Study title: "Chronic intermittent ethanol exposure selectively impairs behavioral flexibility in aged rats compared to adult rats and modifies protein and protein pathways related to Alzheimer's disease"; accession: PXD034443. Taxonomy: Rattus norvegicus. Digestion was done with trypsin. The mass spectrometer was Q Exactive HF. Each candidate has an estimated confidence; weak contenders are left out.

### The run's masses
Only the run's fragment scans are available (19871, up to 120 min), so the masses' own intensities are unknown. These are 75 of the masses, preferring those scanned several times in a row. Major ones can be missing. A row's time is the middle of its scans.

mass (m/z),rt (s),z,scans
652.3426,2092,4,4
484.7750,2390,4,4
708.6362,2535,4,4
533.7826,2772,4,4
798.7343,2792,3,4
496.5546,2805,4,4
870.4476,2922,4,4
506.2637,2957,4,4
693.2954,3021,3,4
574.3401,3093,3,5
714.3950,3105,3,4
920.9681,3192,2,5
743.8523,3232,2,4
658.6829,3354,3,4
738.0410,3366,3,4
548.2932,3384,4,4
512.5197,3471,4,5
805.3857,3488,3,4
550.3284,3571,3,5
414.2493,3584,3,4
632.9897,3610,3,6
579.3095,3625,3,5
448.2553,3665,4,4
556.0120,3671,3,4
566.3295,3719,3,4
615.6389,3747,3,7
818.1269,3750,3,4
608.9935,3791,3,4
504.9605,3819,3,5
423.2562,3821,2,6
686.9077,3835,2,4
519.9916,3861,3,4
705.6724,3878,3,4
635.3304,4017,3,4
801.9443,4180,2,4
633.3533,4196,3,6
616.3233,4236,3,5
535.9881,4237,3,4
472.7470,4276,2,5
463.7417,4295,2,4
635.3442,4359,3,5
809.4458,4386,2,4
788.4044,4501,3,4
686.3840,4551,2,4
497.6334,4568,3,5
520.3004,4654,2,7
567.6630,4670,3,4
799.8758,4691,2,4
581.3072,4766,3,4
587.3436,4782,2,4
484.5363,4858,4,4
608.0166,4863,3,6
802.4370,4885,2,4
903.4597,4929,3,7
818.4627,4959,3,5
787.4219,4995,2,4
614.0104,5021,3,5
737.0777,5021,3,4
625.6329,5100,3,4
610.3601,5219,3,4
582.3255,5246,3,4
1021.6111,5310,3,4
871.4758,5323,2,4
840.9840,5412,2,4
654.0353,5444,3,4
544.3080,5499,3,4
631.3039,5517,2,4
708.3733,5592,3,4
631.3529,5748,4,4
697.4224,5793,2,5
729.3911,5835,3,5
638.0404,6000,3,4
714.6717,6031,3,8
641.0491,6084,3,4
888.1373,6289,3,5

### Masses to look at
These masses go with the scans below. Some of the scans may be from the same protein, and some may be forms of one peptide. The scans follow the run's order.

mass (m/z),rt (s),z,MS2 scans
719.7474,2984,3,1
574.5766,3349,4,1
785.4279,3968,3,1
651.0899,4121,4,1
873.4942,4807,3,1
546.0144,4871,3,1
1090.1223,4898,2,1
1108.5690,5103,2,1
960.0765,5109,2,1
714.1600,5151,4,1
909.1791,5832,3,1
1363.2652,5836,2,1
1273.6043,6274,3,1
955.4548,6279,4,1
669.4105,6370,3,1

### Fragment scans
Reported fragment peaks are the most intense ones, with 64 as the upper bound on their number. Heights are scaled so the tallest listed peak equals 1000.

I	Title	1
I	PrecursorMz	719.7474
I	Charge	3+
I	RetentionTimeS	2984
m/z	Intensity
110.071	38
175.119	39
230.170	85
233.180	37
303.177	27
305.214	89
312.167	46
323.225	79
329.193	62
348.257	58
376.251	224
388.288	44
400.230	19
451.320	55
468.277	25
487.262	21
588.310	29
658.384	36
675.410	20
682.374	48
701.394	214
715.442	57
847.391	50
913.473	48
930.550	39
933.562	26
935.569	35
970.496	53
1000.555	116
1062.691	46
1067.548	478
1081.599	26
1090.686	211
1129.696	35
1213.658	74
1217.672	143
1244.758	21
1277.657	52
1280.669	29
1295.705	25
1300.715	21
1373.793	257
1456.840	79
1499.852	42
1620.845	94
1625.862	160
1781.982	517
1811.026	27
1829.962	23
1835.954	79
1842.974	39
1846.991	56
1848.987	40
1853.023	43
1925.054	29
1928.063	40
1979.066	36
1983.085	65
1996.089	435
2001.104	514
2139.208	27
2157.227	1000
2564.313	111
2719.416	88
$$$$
Interpreted peaks:
m/z 175.12: y_1
m/z 329.19: y_3
m/z 400.23: y_4
m/z 487.26: y_5
m/z 588.31: y_6
m/z 701.39: y_7
m/z 913.47: y_9
m/z 970.50: y_10
m/z 1067.55: y_11
m/z 1499.85: y_12
m/z 1781.98: y_15
m/z 376.25: b_1
m/z 658.38: b_4
m/z 1090.69: b_5
m/z 1244.76: b_7
m/z 1456.84: b_9
m/z 312.17: y_3-17
m/z 1811.03: b_13-18
m/z 348.26: a_1
m/z 1062.69: a_5
m/z 2157.23: p
m/z 715.44: int. PGQK[TMTpro]
m/z 305.21: tag ion
Best hit: [TMTpro]-APGQK[TMTpro]PGPDLTSAPGR - almost certain, 99%
Protein: Rabphilin-3A (Rph3a, P47709)

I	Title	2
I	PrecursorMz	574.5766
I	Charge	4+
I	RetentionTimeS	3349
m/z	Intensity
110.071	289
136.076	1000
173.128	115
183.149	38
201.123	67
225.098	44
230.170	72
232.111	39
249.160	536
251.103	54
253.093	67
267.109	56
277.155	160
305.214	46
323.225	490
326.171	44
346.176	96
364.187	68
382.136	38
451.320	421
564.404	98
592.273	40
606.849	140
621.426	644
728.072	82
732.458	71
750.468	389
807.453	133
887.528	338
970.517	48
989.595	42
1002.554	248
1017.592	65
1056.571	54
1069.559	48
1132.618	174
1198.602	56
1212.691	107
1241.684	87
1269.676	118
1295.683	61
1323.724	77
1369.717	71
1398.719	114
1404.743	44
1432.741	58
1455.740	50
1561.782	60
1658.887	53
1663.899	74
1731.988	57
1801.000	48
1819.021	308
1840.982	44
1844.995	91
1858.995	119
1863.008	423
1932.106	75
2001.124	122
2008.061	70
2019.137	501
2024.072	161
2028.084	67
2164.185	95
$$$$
Interpreted peaks:
m/z 451.32: y_1
m/z 564.40: y_2
m/z 621.43: y_3
m/z 750.47: y_4
m/z 887.53: y_5
m/z 1002.55: y_6
m/z 1212.69: y_8
m/z 606.85: y_8(2+)
m/z 732.46: y_4-18
m/z 1323.72: y_9-17
m/z 173.13: int. SL-28
m/z 201.12: int. SL
m/z 225.10: int. DH-28
m/z 251.10: int. YS
m/z 253.09: int. DH
m/z 267.11: int. HE
m/z 326.17: int. PID
m/z 346.18: int. YSL-18
m/z 364.19: int. YSL
m/z 382.14: int. DHE
m/z 592.27: int. PIDHE
m/z 110.07: immonium H
m/z 136.08: immonium Y
m/z 305.21: tag ion
Best hit: [TMTpro]-IYSLSSQPIDHEGIK[TMTpro] - almost certain, 99%
Protein: Phosphofurin acidic cluster sorting protein 1 (Pacs1, O88588)

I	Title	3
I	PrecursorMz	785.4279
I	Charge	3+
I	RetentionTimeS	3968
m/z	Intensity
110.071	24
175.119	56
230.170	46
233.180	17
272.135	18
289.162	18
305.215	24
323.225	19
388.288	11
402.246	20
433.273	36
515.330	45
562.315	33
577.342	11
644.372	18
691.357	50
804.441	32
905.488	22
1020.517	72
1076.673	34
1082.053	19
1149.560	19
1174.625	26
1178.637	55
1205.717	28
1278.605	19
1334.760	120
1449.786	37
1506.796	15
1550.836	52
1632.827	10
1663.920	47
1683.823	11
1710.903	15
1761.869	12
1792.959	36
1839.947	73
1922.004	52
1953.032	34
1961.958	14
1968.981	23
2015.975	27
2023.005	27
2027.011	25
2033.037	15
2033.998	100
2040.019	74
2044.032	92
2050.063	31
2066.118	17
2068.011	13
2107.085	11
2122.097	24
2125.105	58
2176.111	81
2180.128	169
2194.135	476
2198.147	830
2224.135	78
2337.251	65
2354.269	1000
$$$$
Interpreted peaks:
m/z 175.12: y_1
m/z 289.16: y_2
m/z 402.25: y_3
m/z 515.33: y_4
m/z 644.37: y_5
m/z 1076.67: y_6
m/z 1205.72: y_7
m/z 1334.76: y_8
m/z 1449.79: y_9
m/z 1550.84: y_10
m/z 1663.92: y_11
m/z 1792.96: y_12
m/z 1922.00: y_13
m/z 433.27: b_1
m/z 562.32: b_2
m/z 691.36: b_3
m/z 804.44: b_4
m/z 905.49: b_5
m/z 1020.52: b_6
m/z 1149.56: b_7
m/z 1278.61: b_8
m/z 1710.90: b_9
m/z 1839.95: b_10
m/z 1953.03: b_11
m/z 2066.12: b_12
m/z 272.14: y_2-17
m/z 2354.27: p
m/z 305.22: tag ion
Best hit: [TMTpro]-QEELTDEEK[TMTpro]EIINR - almost certain, 99%
Protein: Rabphilin-3A (Rph3a, P47709)

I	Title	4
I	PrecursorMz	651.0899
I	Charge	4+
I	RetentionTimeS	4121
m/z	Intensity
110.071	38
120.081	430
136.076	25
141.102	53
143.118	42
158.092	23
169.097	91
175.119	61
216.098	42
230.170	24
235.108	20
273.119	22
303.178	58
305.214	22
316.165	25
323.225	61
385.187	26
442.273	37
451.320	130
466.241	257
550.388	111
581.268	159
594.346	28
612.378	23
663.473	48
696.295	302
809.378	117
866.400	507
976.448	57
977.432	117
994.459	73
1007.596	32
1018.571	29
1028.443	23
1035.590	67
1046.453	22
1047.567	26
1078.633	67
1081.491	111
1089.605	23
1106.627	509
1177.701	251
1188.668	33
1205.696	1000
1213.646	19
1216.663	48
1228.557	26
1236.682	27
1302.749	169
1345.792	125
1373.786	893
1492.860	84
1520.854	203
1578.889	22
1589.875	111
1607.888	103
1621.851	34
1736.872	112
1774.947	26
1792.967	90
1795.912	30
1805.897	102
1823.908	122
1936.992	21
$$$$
Interpreted peaks:
m/z 175.12: y_1
m/z 303.18: y_3
m/z 466.24: y_4
m/z 581.27: y_5
m/z 696.30: y_6
m/z 809.38: y_7
m/z 866.40: y_8
m/z 994.46: y_9
m/z 1081.49: y_10
m/z 1228.56: y_11
m/z 1035.59: b_6
m/z 1106.63: b_7
m/z 1205.70: b_8
m/z 1302.75: b_9
m/z 1373.79: b_10
m/z 1520.85: b_11
m/z 1607.89: b_12
m/z 1792.97: b_14
m/z 158.09: y_1-17
m/z 976.45: y_9-18
m/z 977.43: y_9-17
m/z 1018.57: b_6-17
m/z 1089.61: b_7-17
m/z 1188.67: b_8-17
m/z 594.35: b_8-18(2+)
m/z 1589.88: b_12-18
m/z 1774.95: b_14-18
m/z 1007.60: a_6
m/z 1078.63: a_7
m/z 1177.70: a_8
m/z 1345.79: a_10
m/z 1492.86: a_11
m/z 141.10: int. PA-28
m/z 169.10: int. PA
m/z 216.10: int. SQ
m/z 235.11: int. FS
m/z 273.12: int. SQG
m/z 316.17: int. PAF
m/z 120.08: immonium F
m/z 136.08: immonium Y
m/z 305.21: tag ion
Best hit: [TMTpro]-QRPYSVAVPAFSQGLDDYGAR - almost certain, 99%
Protein: BAR/IMD domain-containing adapter protein 2 (Baiap2, Q6GMN2)

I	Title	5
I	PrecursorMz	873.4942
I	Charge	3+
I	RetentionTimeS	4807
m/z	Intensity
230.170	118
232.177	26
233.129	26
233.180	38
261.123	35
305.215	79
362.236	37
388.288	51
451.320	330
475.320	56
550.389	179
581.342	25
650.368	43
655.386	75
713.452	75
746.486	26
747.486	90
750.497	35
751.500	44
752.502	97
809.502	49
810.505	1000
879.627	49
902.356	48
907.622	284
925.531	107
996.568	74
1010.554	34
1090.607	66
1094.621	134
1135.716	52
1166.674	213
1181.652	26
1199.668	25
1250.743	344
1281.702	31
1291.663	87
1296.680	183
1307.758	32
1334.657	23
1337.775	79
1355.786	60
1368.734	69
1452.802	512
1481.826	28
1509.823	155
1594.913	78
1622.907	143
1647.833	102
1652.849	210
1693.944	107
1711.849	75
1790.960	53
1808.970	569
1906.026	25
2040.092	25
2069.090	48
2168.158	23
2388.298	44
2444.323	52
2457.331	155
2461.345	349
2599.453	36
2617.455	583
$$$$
Interpreted peaks:
m/z 451.32: y_1
m/z 550.39: y_2
m/z 713.45: y_3
m/z 810.51: y_4
m/z 925.53: y_5
m/z 996.57: y_6
m/z 1166.67: y_8
m/z 1281.70: y_9
m/z 1368.73: y_10
m/z 1711.85: y_13
m/z 362.24: b_1
m/z 475.32: b_2
m/z 907.62: b_3
m/z 1135.72: b_5
m/z 1250.74: b_6
m/z 1337.78: b_7
m/z 1452.80: b_8
m/z 1509.82: b_9
m/z 1622.91: b_10
m/z 1693.94: b_11
m/z 1808.97: b_12
m/z 1906.03: b_13
m/z 2069.09: b_14
m/z 2168.16: b_15
m/z 1790.96: b_12-18
m/z 879.63: a_3
m/z 1481.83: a_9
m/z 1594.91: a_10
m/z 233.13: int. PY-28
m/z 261.12: int. PY
m/z 305.22: tag ion
Best hit: [TMTpro]-GLK[TMTpro]PMDSN[Deamidated]GLADPYVK[TMTpro] - almost certain, 99%
Protein: Rabphilin-3A (Rph3a, P47709)

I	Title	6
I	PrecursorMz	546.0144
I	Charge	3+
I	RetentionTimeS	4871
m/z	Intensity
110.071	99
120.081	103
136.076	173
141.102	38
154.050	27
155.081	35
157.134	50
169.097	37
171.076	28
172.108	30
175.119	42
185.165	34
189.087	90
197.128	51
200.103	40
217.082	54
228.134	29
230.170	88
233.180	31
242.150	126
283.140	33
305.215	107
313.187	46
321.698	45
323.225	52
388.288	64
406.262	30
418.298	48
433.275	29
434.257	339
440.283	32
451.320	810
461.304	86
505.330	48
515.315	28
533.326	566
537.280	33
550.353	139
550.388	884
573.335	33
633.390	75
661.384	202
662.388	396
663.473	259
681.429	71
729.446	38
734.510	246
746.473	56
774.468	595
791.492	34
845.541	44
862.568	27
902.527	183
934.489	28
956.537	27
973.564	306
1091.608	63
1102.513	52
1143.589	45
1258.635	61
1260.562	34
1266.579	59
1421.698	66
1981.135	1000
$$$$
Interpreted peaks:
m/z 451.32: y_1
m/z 550.39: y_2
m/z 663.47: y_3
m/z 734.51: y_4
m/z 862.57: y_5
m/z 434.26: b_1
m/z 533.33: b_2
m/z 661.38: b_3
m/z 774.47: b_4
m/z 902.53: b_5
m/z 973.56: b_6
m/z 845.54: y_5-17
m/z 515.32: b_2-18
m/z 956.54: b_6-17
m/z 406.26: a_1
m/z 505.33: a_2
m/z 633.39: a_3
m/z 746.47: a_4
m/z 172.11: int. QA-28
m/z 200.10: int. QA
m/z 228.13: int. VQ
m/z 242.15: int. QL
m/z 313.19: int. LQA
m/z 305.22: tag ion
Best hit: [TMTpro]-EVQLQAIVK[TMTpro] - almost certain, 99%
Protein: S-phase cyclin A-associated protein in the ER (Scaper, A0ABK0M1U7)

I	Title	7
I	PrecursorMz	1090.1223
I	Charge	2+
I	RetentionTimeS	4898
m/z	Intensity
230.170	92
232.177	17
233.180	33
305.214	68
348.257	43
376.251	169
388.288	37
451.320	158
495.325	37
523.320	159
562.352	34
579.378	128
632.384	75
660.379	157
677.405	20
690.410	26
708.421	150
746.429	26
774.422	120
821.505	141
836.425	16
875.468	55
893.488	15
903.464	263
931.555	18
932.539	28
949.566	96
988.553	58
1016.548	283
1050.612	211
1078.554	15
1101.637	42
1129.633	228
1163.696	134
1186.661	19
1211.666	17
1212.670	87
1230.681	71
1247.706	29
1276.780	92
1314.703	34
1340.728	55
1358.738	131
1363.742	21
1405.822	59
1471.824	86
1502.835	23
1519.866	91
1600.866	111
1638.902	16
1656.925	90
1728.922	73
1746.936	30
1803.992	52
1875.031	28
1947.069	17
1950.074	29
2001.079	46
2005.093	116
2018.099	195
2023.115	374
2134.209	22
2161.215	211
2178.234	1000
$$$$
Interpreted peaks:
m/z 451.32: y_1
m/z 579.38: y_2
m/z 708.42: y_3
m/z 821.51: y_4
m/z 949.57: y_5
m/z 1050.61: y_6
m/z 1163.70: y_7
m/z 1276.78: y_8
m/z 1405.82: y_9
m/z 1519.87: y_10
m/z 1656.93: y_11
m/z 1803.99: y_12
m/z 376.25: b_1
m/z 523.32: b_2
m/z 660.38: b_3
m/z 774.42: b_4
m/z 903.46: b_5
m/z 1016.55: b_6
m/z 1129.63: b_7
m/z 1230.68: b_8
m/z 1358.74: b_9
m/z 1471.82: b_10
m/z 1600.87: b_11
m/z 1728.92: b_12
m/z 562.35: y_2-17
m/z 690.41: y_3-18
m/z 931.56: y_5-18
m/z 932.54: y_5-17
m/z 1502.84: y_10-17
m/z 1638.90: y_11-18
m/z 893.49: y_12-18(2+)
m/z 1212.67: b_8-18
m/z 1340.73: b_9-18
m/z 348.26: a_1
m/z 495.33: a_2
m/z 632.38: a_3
m/z 746.43: a_4
m/z 875.47: a_5
m/z 988.55: a_6
m/z 1101.64: a_7
m/z 305.21: tag ion
Best hit: [TMTpro]-AFHNELLTQLEQK[TMTpro] - almost certain, 99%
Protein: BAR/IMD domain-containing adapter protein 2 (Baiap2, Q6GMN2)

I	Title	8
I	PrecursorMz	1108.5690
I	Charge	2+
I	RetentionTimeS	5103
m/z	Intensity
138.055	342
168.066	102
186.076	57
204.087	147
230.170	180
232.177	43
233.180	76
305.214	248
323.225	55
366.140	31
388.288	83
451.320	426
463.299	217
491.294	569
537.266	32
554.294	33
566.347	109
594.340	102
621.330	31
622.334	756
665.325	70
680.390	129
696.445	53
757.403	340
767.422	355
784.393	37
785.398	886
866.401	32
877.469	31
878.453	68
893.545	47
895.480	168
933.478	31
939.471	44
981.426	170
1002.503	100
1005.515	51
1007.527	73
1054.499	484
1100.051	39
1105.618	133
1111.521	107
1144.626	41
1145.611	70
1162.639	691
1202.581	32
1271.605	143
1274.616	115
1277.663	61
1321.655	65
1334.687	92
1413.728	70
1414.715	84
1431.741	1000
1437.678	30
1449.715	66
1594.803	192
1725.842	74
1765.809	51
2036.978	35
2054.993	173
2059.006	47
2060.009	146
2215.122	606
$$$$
Interpreted peaks:
m/z 451.32: y_1
m/z 566.35: y_2
m/z 680.39: y_3
m/z 767.42: y_4
m/z 895.48: y_5
m/z 1105.62: y_7
m/z 1162.64: y_8
m/z 1277.66: y_9
m/z 1334.69: y_10
m/z 1431.74: y_11
m/z 1594.80: y_12
m/z 1725.84: y_13
m/z 491.29: b_1
m/z 622.33: b_2
m/z 785.40: b_3
m/z 939.47: b_5
m/z 1054.50: b_6
m/z 1111.52: b_7
m/z 1321.66: b_9
m/z 1449.72: b_10
m/z 1765.81: b_13
m/z 877.47: y_5-18
m/z 878.45: y_5-17
m/z 1144.63: y_8-18
m/z 1145.61: y_8-17
m/z 1413.73: y_11-18
m/z 1414.72: y_11-17
m/z 463.30: a_1
m/z 594.34: a_2
m/z 757.40: a_3
m/z 1100.05: p-17(2+)
m/z 537.27: int. PGDGPL
m/z 305.21: tag ion
Best hit: [TMTpro]-WMYPGDGPLQSNDK[TMTpro] - almost certain, 99%
Protein: Rabphilin-3A (Rph3a, P47709)

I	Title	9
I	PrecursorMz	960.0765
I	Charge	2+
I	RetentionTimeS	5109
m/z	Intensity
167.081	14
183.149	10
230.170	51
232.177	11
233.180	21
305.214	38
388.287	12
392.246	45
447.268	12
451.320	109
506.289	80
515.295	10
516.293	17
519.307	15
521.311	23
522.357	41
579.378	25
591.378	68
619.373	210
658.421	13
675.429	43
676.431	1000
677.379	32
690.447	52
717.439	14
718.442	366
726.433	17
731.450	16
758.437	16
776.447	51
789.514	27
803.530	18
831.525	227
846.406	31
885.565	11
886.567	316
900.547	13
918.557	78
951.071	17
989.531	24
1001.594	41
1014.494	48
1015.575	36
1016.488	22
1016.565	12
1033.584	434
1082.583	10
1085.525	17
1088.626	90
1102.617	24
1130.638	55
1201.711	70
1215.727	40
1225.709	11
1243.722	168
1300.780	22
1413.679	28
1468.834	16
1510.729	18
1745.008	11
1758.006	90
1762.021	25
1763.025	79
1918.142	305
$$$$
Interpreted peaks:
m/z 451.32: y_1
m/z 522.36: y_2
m/z 579.38: y_3
m/z 676.43: y_4
m/z 789.51: y_5
m/z 886.57: y_6
m/z 1001.59: y_7
m/z 1088.63: y_8
m/z 1201.71: y_9
m/z 1300.78: y_10
m/z 392.25: b_1
m/z 506.29: b_2
m/z 619.37: b_3
m/z 718.44: b_4
m/z 831.53: b_5
m/z 918.56: b_6
m/z 1033.58: b_7
m/z 1130.64: b_8
m/z 1243.72: b_9
m/z 1468.83: b_12
m/z 658.42: y_4-18
m/z 900.55: b_6-18
m/z 1015.58: b_7-18
m/z 1016.57: b_7-17
m/z 1225.71: b_9-18
m/z 591.38: a_3
m/z 690.45: a_4
m/z 803.53: a_5
m/z 1215.73: a_9
m/z 951.07: p-18(2+)
m/z 305.21: tag ion
Best hit: [TMTpro]-SNLVISDPIPGAK[TMTpro] - almost certain, 99%
Protein: BAR/IMD domain-containing adapter protein 2 (Baiap2, Q6GMN2)

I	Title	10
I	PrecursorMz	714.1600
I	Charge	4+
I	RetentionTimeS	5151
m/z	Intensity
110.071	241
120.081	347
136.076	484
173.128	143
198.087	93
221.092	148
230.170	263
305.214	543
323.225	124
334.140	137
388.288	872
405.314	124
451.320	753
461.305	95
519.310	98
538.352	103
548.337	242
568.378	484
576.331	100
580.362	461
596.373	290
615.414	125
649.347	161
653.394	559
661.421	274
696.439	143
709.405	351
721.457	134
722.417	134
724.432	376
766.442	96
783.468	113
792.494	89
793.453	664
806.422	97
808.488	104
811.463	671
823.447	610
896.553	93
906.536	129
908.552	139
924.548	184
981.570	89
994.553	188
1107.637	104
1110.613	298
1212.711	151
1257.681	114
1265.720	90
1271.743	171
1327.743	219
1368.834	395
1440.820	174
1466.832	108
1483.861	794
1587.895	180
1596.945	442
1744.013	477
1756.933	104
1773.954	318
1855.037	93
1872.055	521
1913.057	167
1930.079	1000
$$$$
Interpreted peaks:
m/z 451.32: y_1
m/z 580.36: y_2
m/z 709.41: y_3
m/z 823.45: y_4
m/z 1368.83: y_6
m/z 1483.86: y_7
m/z 1596.95: y_8
m/z 1744.01: y_9
m/z 1930.08: y_11
m/z 596.37: b_2
m/z 653.39: b_3
m/z 724.43: b_4
m/z 811.46: b_5
m/z 924.55: b_6
m/z 981.57: b_7
m/z 1110.61: b_8
m/z 1257.68: b_9
m/z 806.42: y_4-17
m/z 1466.83: y_7-17
m/z 1855.04: y_10-18
m/z 1913.06: y_11-17
m/z 793.45: b_5-18
m/z 906.54: b_6-18
m/z 405.31: a_1
m/z 568.38: a_2
m/z 696.44: a_4
m/z 783.47: a_5
m/z 896.55: a_6
m/z 221.09: int. YG
m/z 334.14: int. GEF
m/z 548.34: int. DK[TMTpro]
m/z 661.42: int. IDK[TMTpro]
m/z 808.49: int. FIDK[TMTpro]
m/z 120.08: immonium F
m/z 136.08: immonium Y
m/z 305.21: tag ion
Best hit: K[TMTpro]YGASIGEFIDK[TMTpro]LNEEK[TMTpro] - highly likely, 90%; or [TMTpro]-KYGASIGEFIDK[TMTpro]LNEEK[TMTpro] - less likely, 10%
Protein: ATP synthase peripheral stalk subunit b, mitochondrial (Atp5pb, P19511)

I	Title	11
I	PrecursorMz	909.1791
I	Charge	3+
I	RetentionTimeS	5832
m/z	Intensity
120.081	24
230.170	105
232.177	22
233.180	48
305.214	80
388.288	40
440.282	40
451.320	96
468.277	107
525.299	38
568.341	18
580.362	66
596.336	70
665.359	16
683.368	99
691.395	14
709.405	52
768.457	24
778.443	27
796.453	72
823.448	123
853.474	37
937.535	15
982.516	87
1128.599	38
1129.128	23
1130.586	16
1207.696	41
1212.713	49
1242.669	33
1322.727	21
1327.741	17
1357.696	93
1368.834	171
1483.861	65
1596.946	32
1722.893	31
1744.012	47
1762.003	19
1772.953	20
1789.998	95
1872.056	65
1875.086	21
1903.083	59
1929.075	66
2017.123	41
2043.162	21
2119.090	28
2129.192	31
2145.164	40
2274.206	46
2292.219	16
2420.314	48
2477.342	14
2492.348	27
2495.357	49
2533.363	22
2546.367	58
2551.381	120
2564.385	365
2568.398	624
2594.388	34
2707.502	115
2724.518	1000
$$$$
Compared with scan 10, this peptide measures about 128.10 Da lighter. The peaks in common include scan 10's y_1, y_2, y_3, y_4, y_6, y_7, y_8 and y_9. Shifted by that mass: scan 10's b_2 to 468.28 (b_1 here), b_3 to 525.30 (b_2 here), b_4 to 596.34 (b_3 here), b_5 to 683.37 (b_4 here), b_6 to 796.45 (b_5 here).
Interpreted peaks:
m/z 451.32: y_1
m/z 580.36: y_2
m/z 709.41: y_3
m/z 823.45: y_4
m/z 1368.83: y_6
m/z 1483.86: y_7
m/z 1596.95: y_8
m/z 1744.01: y_9
m/z 2043.16: y_12
m/z 468.28: b_1
m/z 525.30: b_2
m/z 596.34: b_3
m/z 683.37: b_4
m/z 796.45: b_5
m/z 853.47: b_6
m/z 982.52: b_7
m/z 1242.67: b_9
m/z 1357.70: b_10
m/z 1790.00: b_11
m/z 1903.08: b_12
m/z 2017.12: b_13
m/z 691.40: y_3-18
m/z 665.36: b_4-18
m/z 778.44: b_5-18
m/z 440.28: a_1
m/z 568.34: a_3
m/z 768.46: a_5
m/z 1762.00: a_11
m/z 1875.09: a_12
m/z 120.08: immonium F
m/z 305.21: tag ion
Best hit: [TMTpro]-YGASIGEFIDK[TMTpro]LNEEK[TMTpro] - almost certain, 99%
Protein: ATP synthase peripheral stalk subunit b, mitochondrial (Atp5pb, P19511)

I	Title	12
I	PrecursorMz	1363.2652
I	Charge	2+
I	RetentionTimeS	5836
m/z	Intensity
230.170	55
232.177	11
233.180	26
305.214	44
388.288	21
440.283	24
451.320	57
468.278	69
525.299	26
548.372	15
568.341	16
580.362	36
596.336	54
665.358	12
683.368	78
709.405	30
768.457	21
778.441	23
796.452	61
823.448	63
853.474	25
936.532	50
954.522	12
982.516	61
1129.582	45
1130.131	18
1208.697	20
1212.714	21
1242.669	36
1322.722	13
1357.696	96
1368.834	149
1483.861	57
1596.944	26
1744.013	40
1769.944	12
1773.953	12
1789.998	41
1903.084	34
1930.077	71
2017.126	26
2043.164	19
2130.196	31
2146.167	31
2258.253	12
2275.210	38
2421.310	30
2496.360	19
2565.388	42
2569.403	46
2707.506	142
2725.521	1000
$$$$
Same neutral mass as scan 11, at another charge and at about the same time. Recurring here: scan 11's y_2, y_3, y_4, y_6, y_7, y_8, y_9 and y_12.
Interpreted peaks:
m/z 451.32: y_1
m/z 580.36: y_2
m/z 709.41: y_3
m/z 823.45: y_4
m/z 936.53: y_5
m/z 1368.83: y_6
m/z 1483.86: y_7
m/z 1596.94: y_8
m/z 1744.01: y_9
m/z 1930.08: y_11
m/z 2043.16: y_12
m/z 2130.20: y_13
m/z 2258.25: y_15
m/z 468.28: b_1
m/z 525.30: b_2
m/z 596.34: b_3
m/z 683.37: b_4
m/z 796.45: b_5
m/z 853.47: b_6
m/z 982.52: b_7
m/z 1129.58: b_8
m/z 1242.67: b_9
m/z 1357.70: b_10
m/z 1790.00: b_11
m/z 1903.08: b_12
m/z 2017.13: b_13
m/z 2146.17: b_14
m/z 2275.21: b_15
m/z 665.36: b_4-18
m/z 778.44: b_5-18
m/z 440.28: a_1
m/z 568.34: a_3
m/z 768.46: a_5
m/z 954.52: a_7
m/z 2725.52: p
m/z 305.21: tag ion
Best hit: [TMTpro]-YGASIGEFIDK[TMTpro]LNEEK[TMTpro] - almost certain, 99%
Protein: ATP synthase peripheral stalk subunit b, mitochondrial (Atp5pb, P19511)

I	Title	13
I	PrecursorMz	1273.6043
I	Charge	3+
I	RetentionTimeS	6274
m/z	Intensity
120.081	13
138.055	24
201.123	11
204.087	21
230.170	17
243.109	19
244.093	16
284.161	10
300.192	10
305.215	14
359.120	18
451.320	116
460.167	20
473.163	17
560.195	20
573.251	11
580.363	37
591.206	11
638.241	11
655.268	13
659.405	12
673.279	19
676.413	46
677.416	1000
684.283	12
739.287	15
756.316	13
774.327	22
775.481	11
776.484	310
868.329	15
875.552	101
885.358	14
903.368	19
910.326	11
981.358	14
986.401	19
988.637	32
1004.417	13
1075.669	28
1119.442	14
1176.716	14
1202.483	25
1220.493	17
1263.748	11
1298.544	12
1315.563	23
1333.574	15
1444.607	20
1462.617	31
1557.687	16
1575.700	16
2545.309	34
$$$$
Interpreted peaks:
m/z 451.32: y_1
m/z 580.36: y_2
m/z 677.42: y_3
m/z 776.48: y_4
m/z 875.55: y_5
m/z 988.64: y_6
m/z 1075.67: y_7
m/z 1176.72: y_8
m/z 1263.75: y_9
m/z 243.11: b_2
m/z 473.16: b_4
m/z 560.20: b_5
m/z 673.28: b_6
m/z 774.33: b_7
m/z 903.37: b_8
m/z 1004.42: b_9
m/z 1119.44: b_10
m/z 1220.49: b_11
m/z 1333.57: b_12
m/z 1462.62: b_13
m/z 1575.70: b_14
m/z 659.41: y_3-18
m/z 655.27: b_6-18
m/z 756.32: b_7-18
m/z 885.36: b_8-18
m/z 986.40: b_9-18
m/z 1202.48: b_11-18
m/z 1315.56: b_12-18
m/z 1444.61: b_13-18
m/z 1557.69: b_14-18
m/z 201.12: int. SL
m/z 244.09: int. QD
m/z 300.19: int. SLV
m/z 359.12: int. QDD
m/z 460.17: int. TDQD
m/z 120.08: immonium F
m/z 305.22: tag ion
Best hit: NQDDSLTETDTLEITDQDMFGDASTSLVVPEK[TMTpro] - almost certain, 99%
Protein: Phosphofurin acidic cluster sorting protein 1 (Pacs1, O88588)

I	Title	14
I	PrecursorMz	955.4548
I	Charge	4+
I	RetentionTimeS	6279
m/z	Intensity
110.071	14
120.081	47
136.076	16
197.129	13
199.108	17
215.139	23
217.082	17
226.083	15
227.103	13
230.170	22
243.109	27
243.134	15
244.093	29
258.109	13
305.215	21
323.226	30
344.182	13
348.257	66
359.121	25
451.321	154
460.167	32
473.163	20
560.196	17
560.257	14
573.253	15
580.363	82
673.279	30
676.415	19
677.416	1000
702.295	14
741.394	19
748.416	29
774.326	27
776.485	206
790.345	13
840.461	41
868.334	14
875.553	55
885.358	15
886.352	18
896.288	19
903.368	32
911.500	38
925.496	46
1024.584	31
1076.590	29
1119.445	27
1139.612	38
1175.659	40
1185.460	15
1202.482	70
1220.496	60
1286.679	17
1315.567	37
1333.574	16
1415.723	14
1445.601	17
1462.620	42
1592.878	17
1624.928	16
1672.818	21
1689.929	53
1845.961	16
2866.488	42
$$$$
The same neutral mass as scan 13, in a different charge state and at about the same time. The peaks in common include scan 13's b_11, b_12, b_13, y_1, y_2, y_3, y_4 and y_5.
Interpreted peaks:
m/z 451.32: y_1
m/z 580.36: y_2
m/z 677.42: y_3
m/z 776.49: y_4
m/z 875.55: y_5
m/z 243.11: b_2
m/z 473.16: b_4
m/z 560.20: b_5
m/z 673.28: b_6
m/z 774.33: b_7
m/z 903.37: b_8
m/z 1119.45: b_10
m/z 1220.50: b_11
m/z 1333.57: b_12
m/z 1462.62: b_13
m/z 226.08: b_2-17
m/z 885.36: b_8-18
m/z 886.35: b_8-17
m/z 1202.48: b_11-18
m/z 1315.57: b_12-18
m/z 1445.60: b_13-17
m/z 197.13: int. VP
m/z 199.11: int. PE-28
m/z 215.14: int. LT
m/z 217.08: int. TD
m/z 227.10: int. PE
m/z 243.13: int. LE
m/z 244.09: int. QD
m/z 344.18: int. LTE
m/z 359.12: int. QDD
m/z 460.17: int. TDQD
m/z 120.08: immonium F
m/z 305.22: tag ion
Best hit: NQDDSLTETDTLEITDQDMFGDASTSLVVPEK[TMTpro] - highly likely, 90%
Protein: Phosphofurin acidic cluster sorting protein 1 (Pacs1, O88588)

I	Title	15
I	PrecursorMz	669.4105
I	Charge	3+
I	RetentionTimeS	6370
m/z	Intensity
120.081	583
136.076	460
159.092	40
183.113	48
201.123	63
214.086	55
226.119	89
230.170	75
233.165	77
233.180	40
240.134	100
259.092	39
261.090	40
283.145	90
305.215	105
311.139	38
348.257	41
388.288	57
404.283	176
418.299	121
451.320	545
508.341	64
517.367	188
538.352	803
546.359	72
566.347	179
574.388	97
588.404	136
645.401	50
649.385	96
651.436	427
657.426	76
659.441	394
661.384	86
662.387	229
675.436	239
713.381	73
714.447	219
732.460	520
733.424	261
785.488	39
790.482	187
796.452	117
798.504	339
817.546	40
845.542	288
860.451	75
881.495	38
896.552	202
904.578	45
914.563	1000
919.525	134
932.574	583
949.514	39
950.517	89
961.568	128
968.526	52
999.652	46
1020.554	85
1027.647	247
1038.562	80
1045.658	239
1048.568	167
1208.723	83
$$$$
Interpreted peaks:
m/z 451.32: y_1
m/z 538.35: y_2
m/z 651.44: y_3
m/z 798.50: y_4
m/z 961.57: y_5
m/z 404.28: b_1
m/z 517.37: b_2
m/z 574.39: b_3
m/z 675.44: b_4
m/z 732.46: b_5
m/z 845.54: b_6
m/z 932.57: b_7
m/z 1045.66: b_8
m/z 1208.72: b_9
m/z 657.43: b_4-18
m/z 714.45: b_5-18
m/z 914.56: b_7-18
m/z 1027.65: b_8-18
m/z 817.55: a_6
m/z 904.58: a_7
m/z 183.11: int. LS-18
m/z 201.12: int. LS
m/z 283.15: int. YF-28
m/z 311.14: int. YF
m/z 120.08: immonium F
m/z 136.08: immonium Y
m/z 305.22: tag ion
Best hit: [TMTpro]-VLGTGLSLYFLSK[TMTpro] - almost certain, 99%
Protein: ATP synthase peripheral stalk subunit b, mitochondrial (Atp5pb, P19511)

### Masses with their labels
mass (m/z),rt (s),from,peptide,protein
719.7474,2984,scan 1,[TMTpro]-APGQK[TMTpro]PGPDLTSAPGR,Rph3a
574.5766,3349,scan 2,[TMTpro]-IYSLSSQPIDHEGIK[TMTpro],Pacs1
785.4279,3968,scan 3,[TMTpro]-QEELTDEEK[TMTpro]EIINR,Rph3a
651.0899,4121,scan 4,[TMTpro]-QRPYSVAVPAFSQGLDDYGAR,Baiap2
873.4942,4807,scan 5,[TMTpro]-GLK[TMTpro]PMDSN[Deamidated]GLADPYVK[TMTpro],Rph3a
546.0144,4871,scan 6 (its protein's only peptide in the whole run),[TMTpro]-EVQLQAIVK[TMTpro],Scaper (rests on one peptide)
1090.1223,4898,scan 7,[TMTpro]-AFHNELLTQLEQK[TMTpro],Baiap2
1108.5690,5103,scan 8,[TMTpro]-WMYPGDGPLQSNDK[TMTpro],Rph3a
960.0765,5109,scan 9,[TMTpro]-SNLVISDPIPGAK[TMTpro],Baiap2
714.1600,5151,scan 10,K[TMTpro]YGASIGEFIDK[TMTpro]LNEEK[TMTpro] (site uncertain),Atp5pb
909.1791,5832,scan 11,[TMTpro]-YGASIGEFIDK[TMTpro]LNEEK[TMTpro],Atp5pb
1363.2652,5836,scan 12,[TMTpro]-YGASIGEFIDK[TMTpro]LNEEK[TMTpro],Atp5pb
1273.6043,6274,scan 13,NQDDSLTETDTLEITDQDMFGDASTSLVVPEK[TMTpro],Pacs1
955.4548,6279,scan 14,NQDDSLTETDTLEITDQDMFGDASTSLVVPEK[TMTpro],Pacs1
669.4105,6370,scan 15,[TMTpro]-VLGTGLSLYFLSK[TMTpro],Atp5pb

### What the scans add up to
- Scans 1, 3, 5 and 8: 4 peptides of Rabphilin-3A (Rph3a, P47709). These scans cover residues 9-22, 43-56, 208-223 and 408-423 of its 684 residues.
- Scans 2, 13 and 14: 2 peptides of Phosphofurin acidic cluster sorting protein 1 (Pacs1, O88588). These scans cover residues 248-262 and 445-476 of its 961 residues.
- Scans 4, 7 and 9: 3 peptides of BAR/IMD domain-containing adapter protein 2 (Baiap2, Q6GMN2). These scans cover residues 96-108, 264-276 and 489-509 of its 535 residues.
- Scans 10, 11, 12 and 15: 3 peptides of ATP synthase peripheral stalk subunit b, mitochondrial (Atp5pb, P19511). These scans cover residues 78-90 and 115-131 of its 256 residues.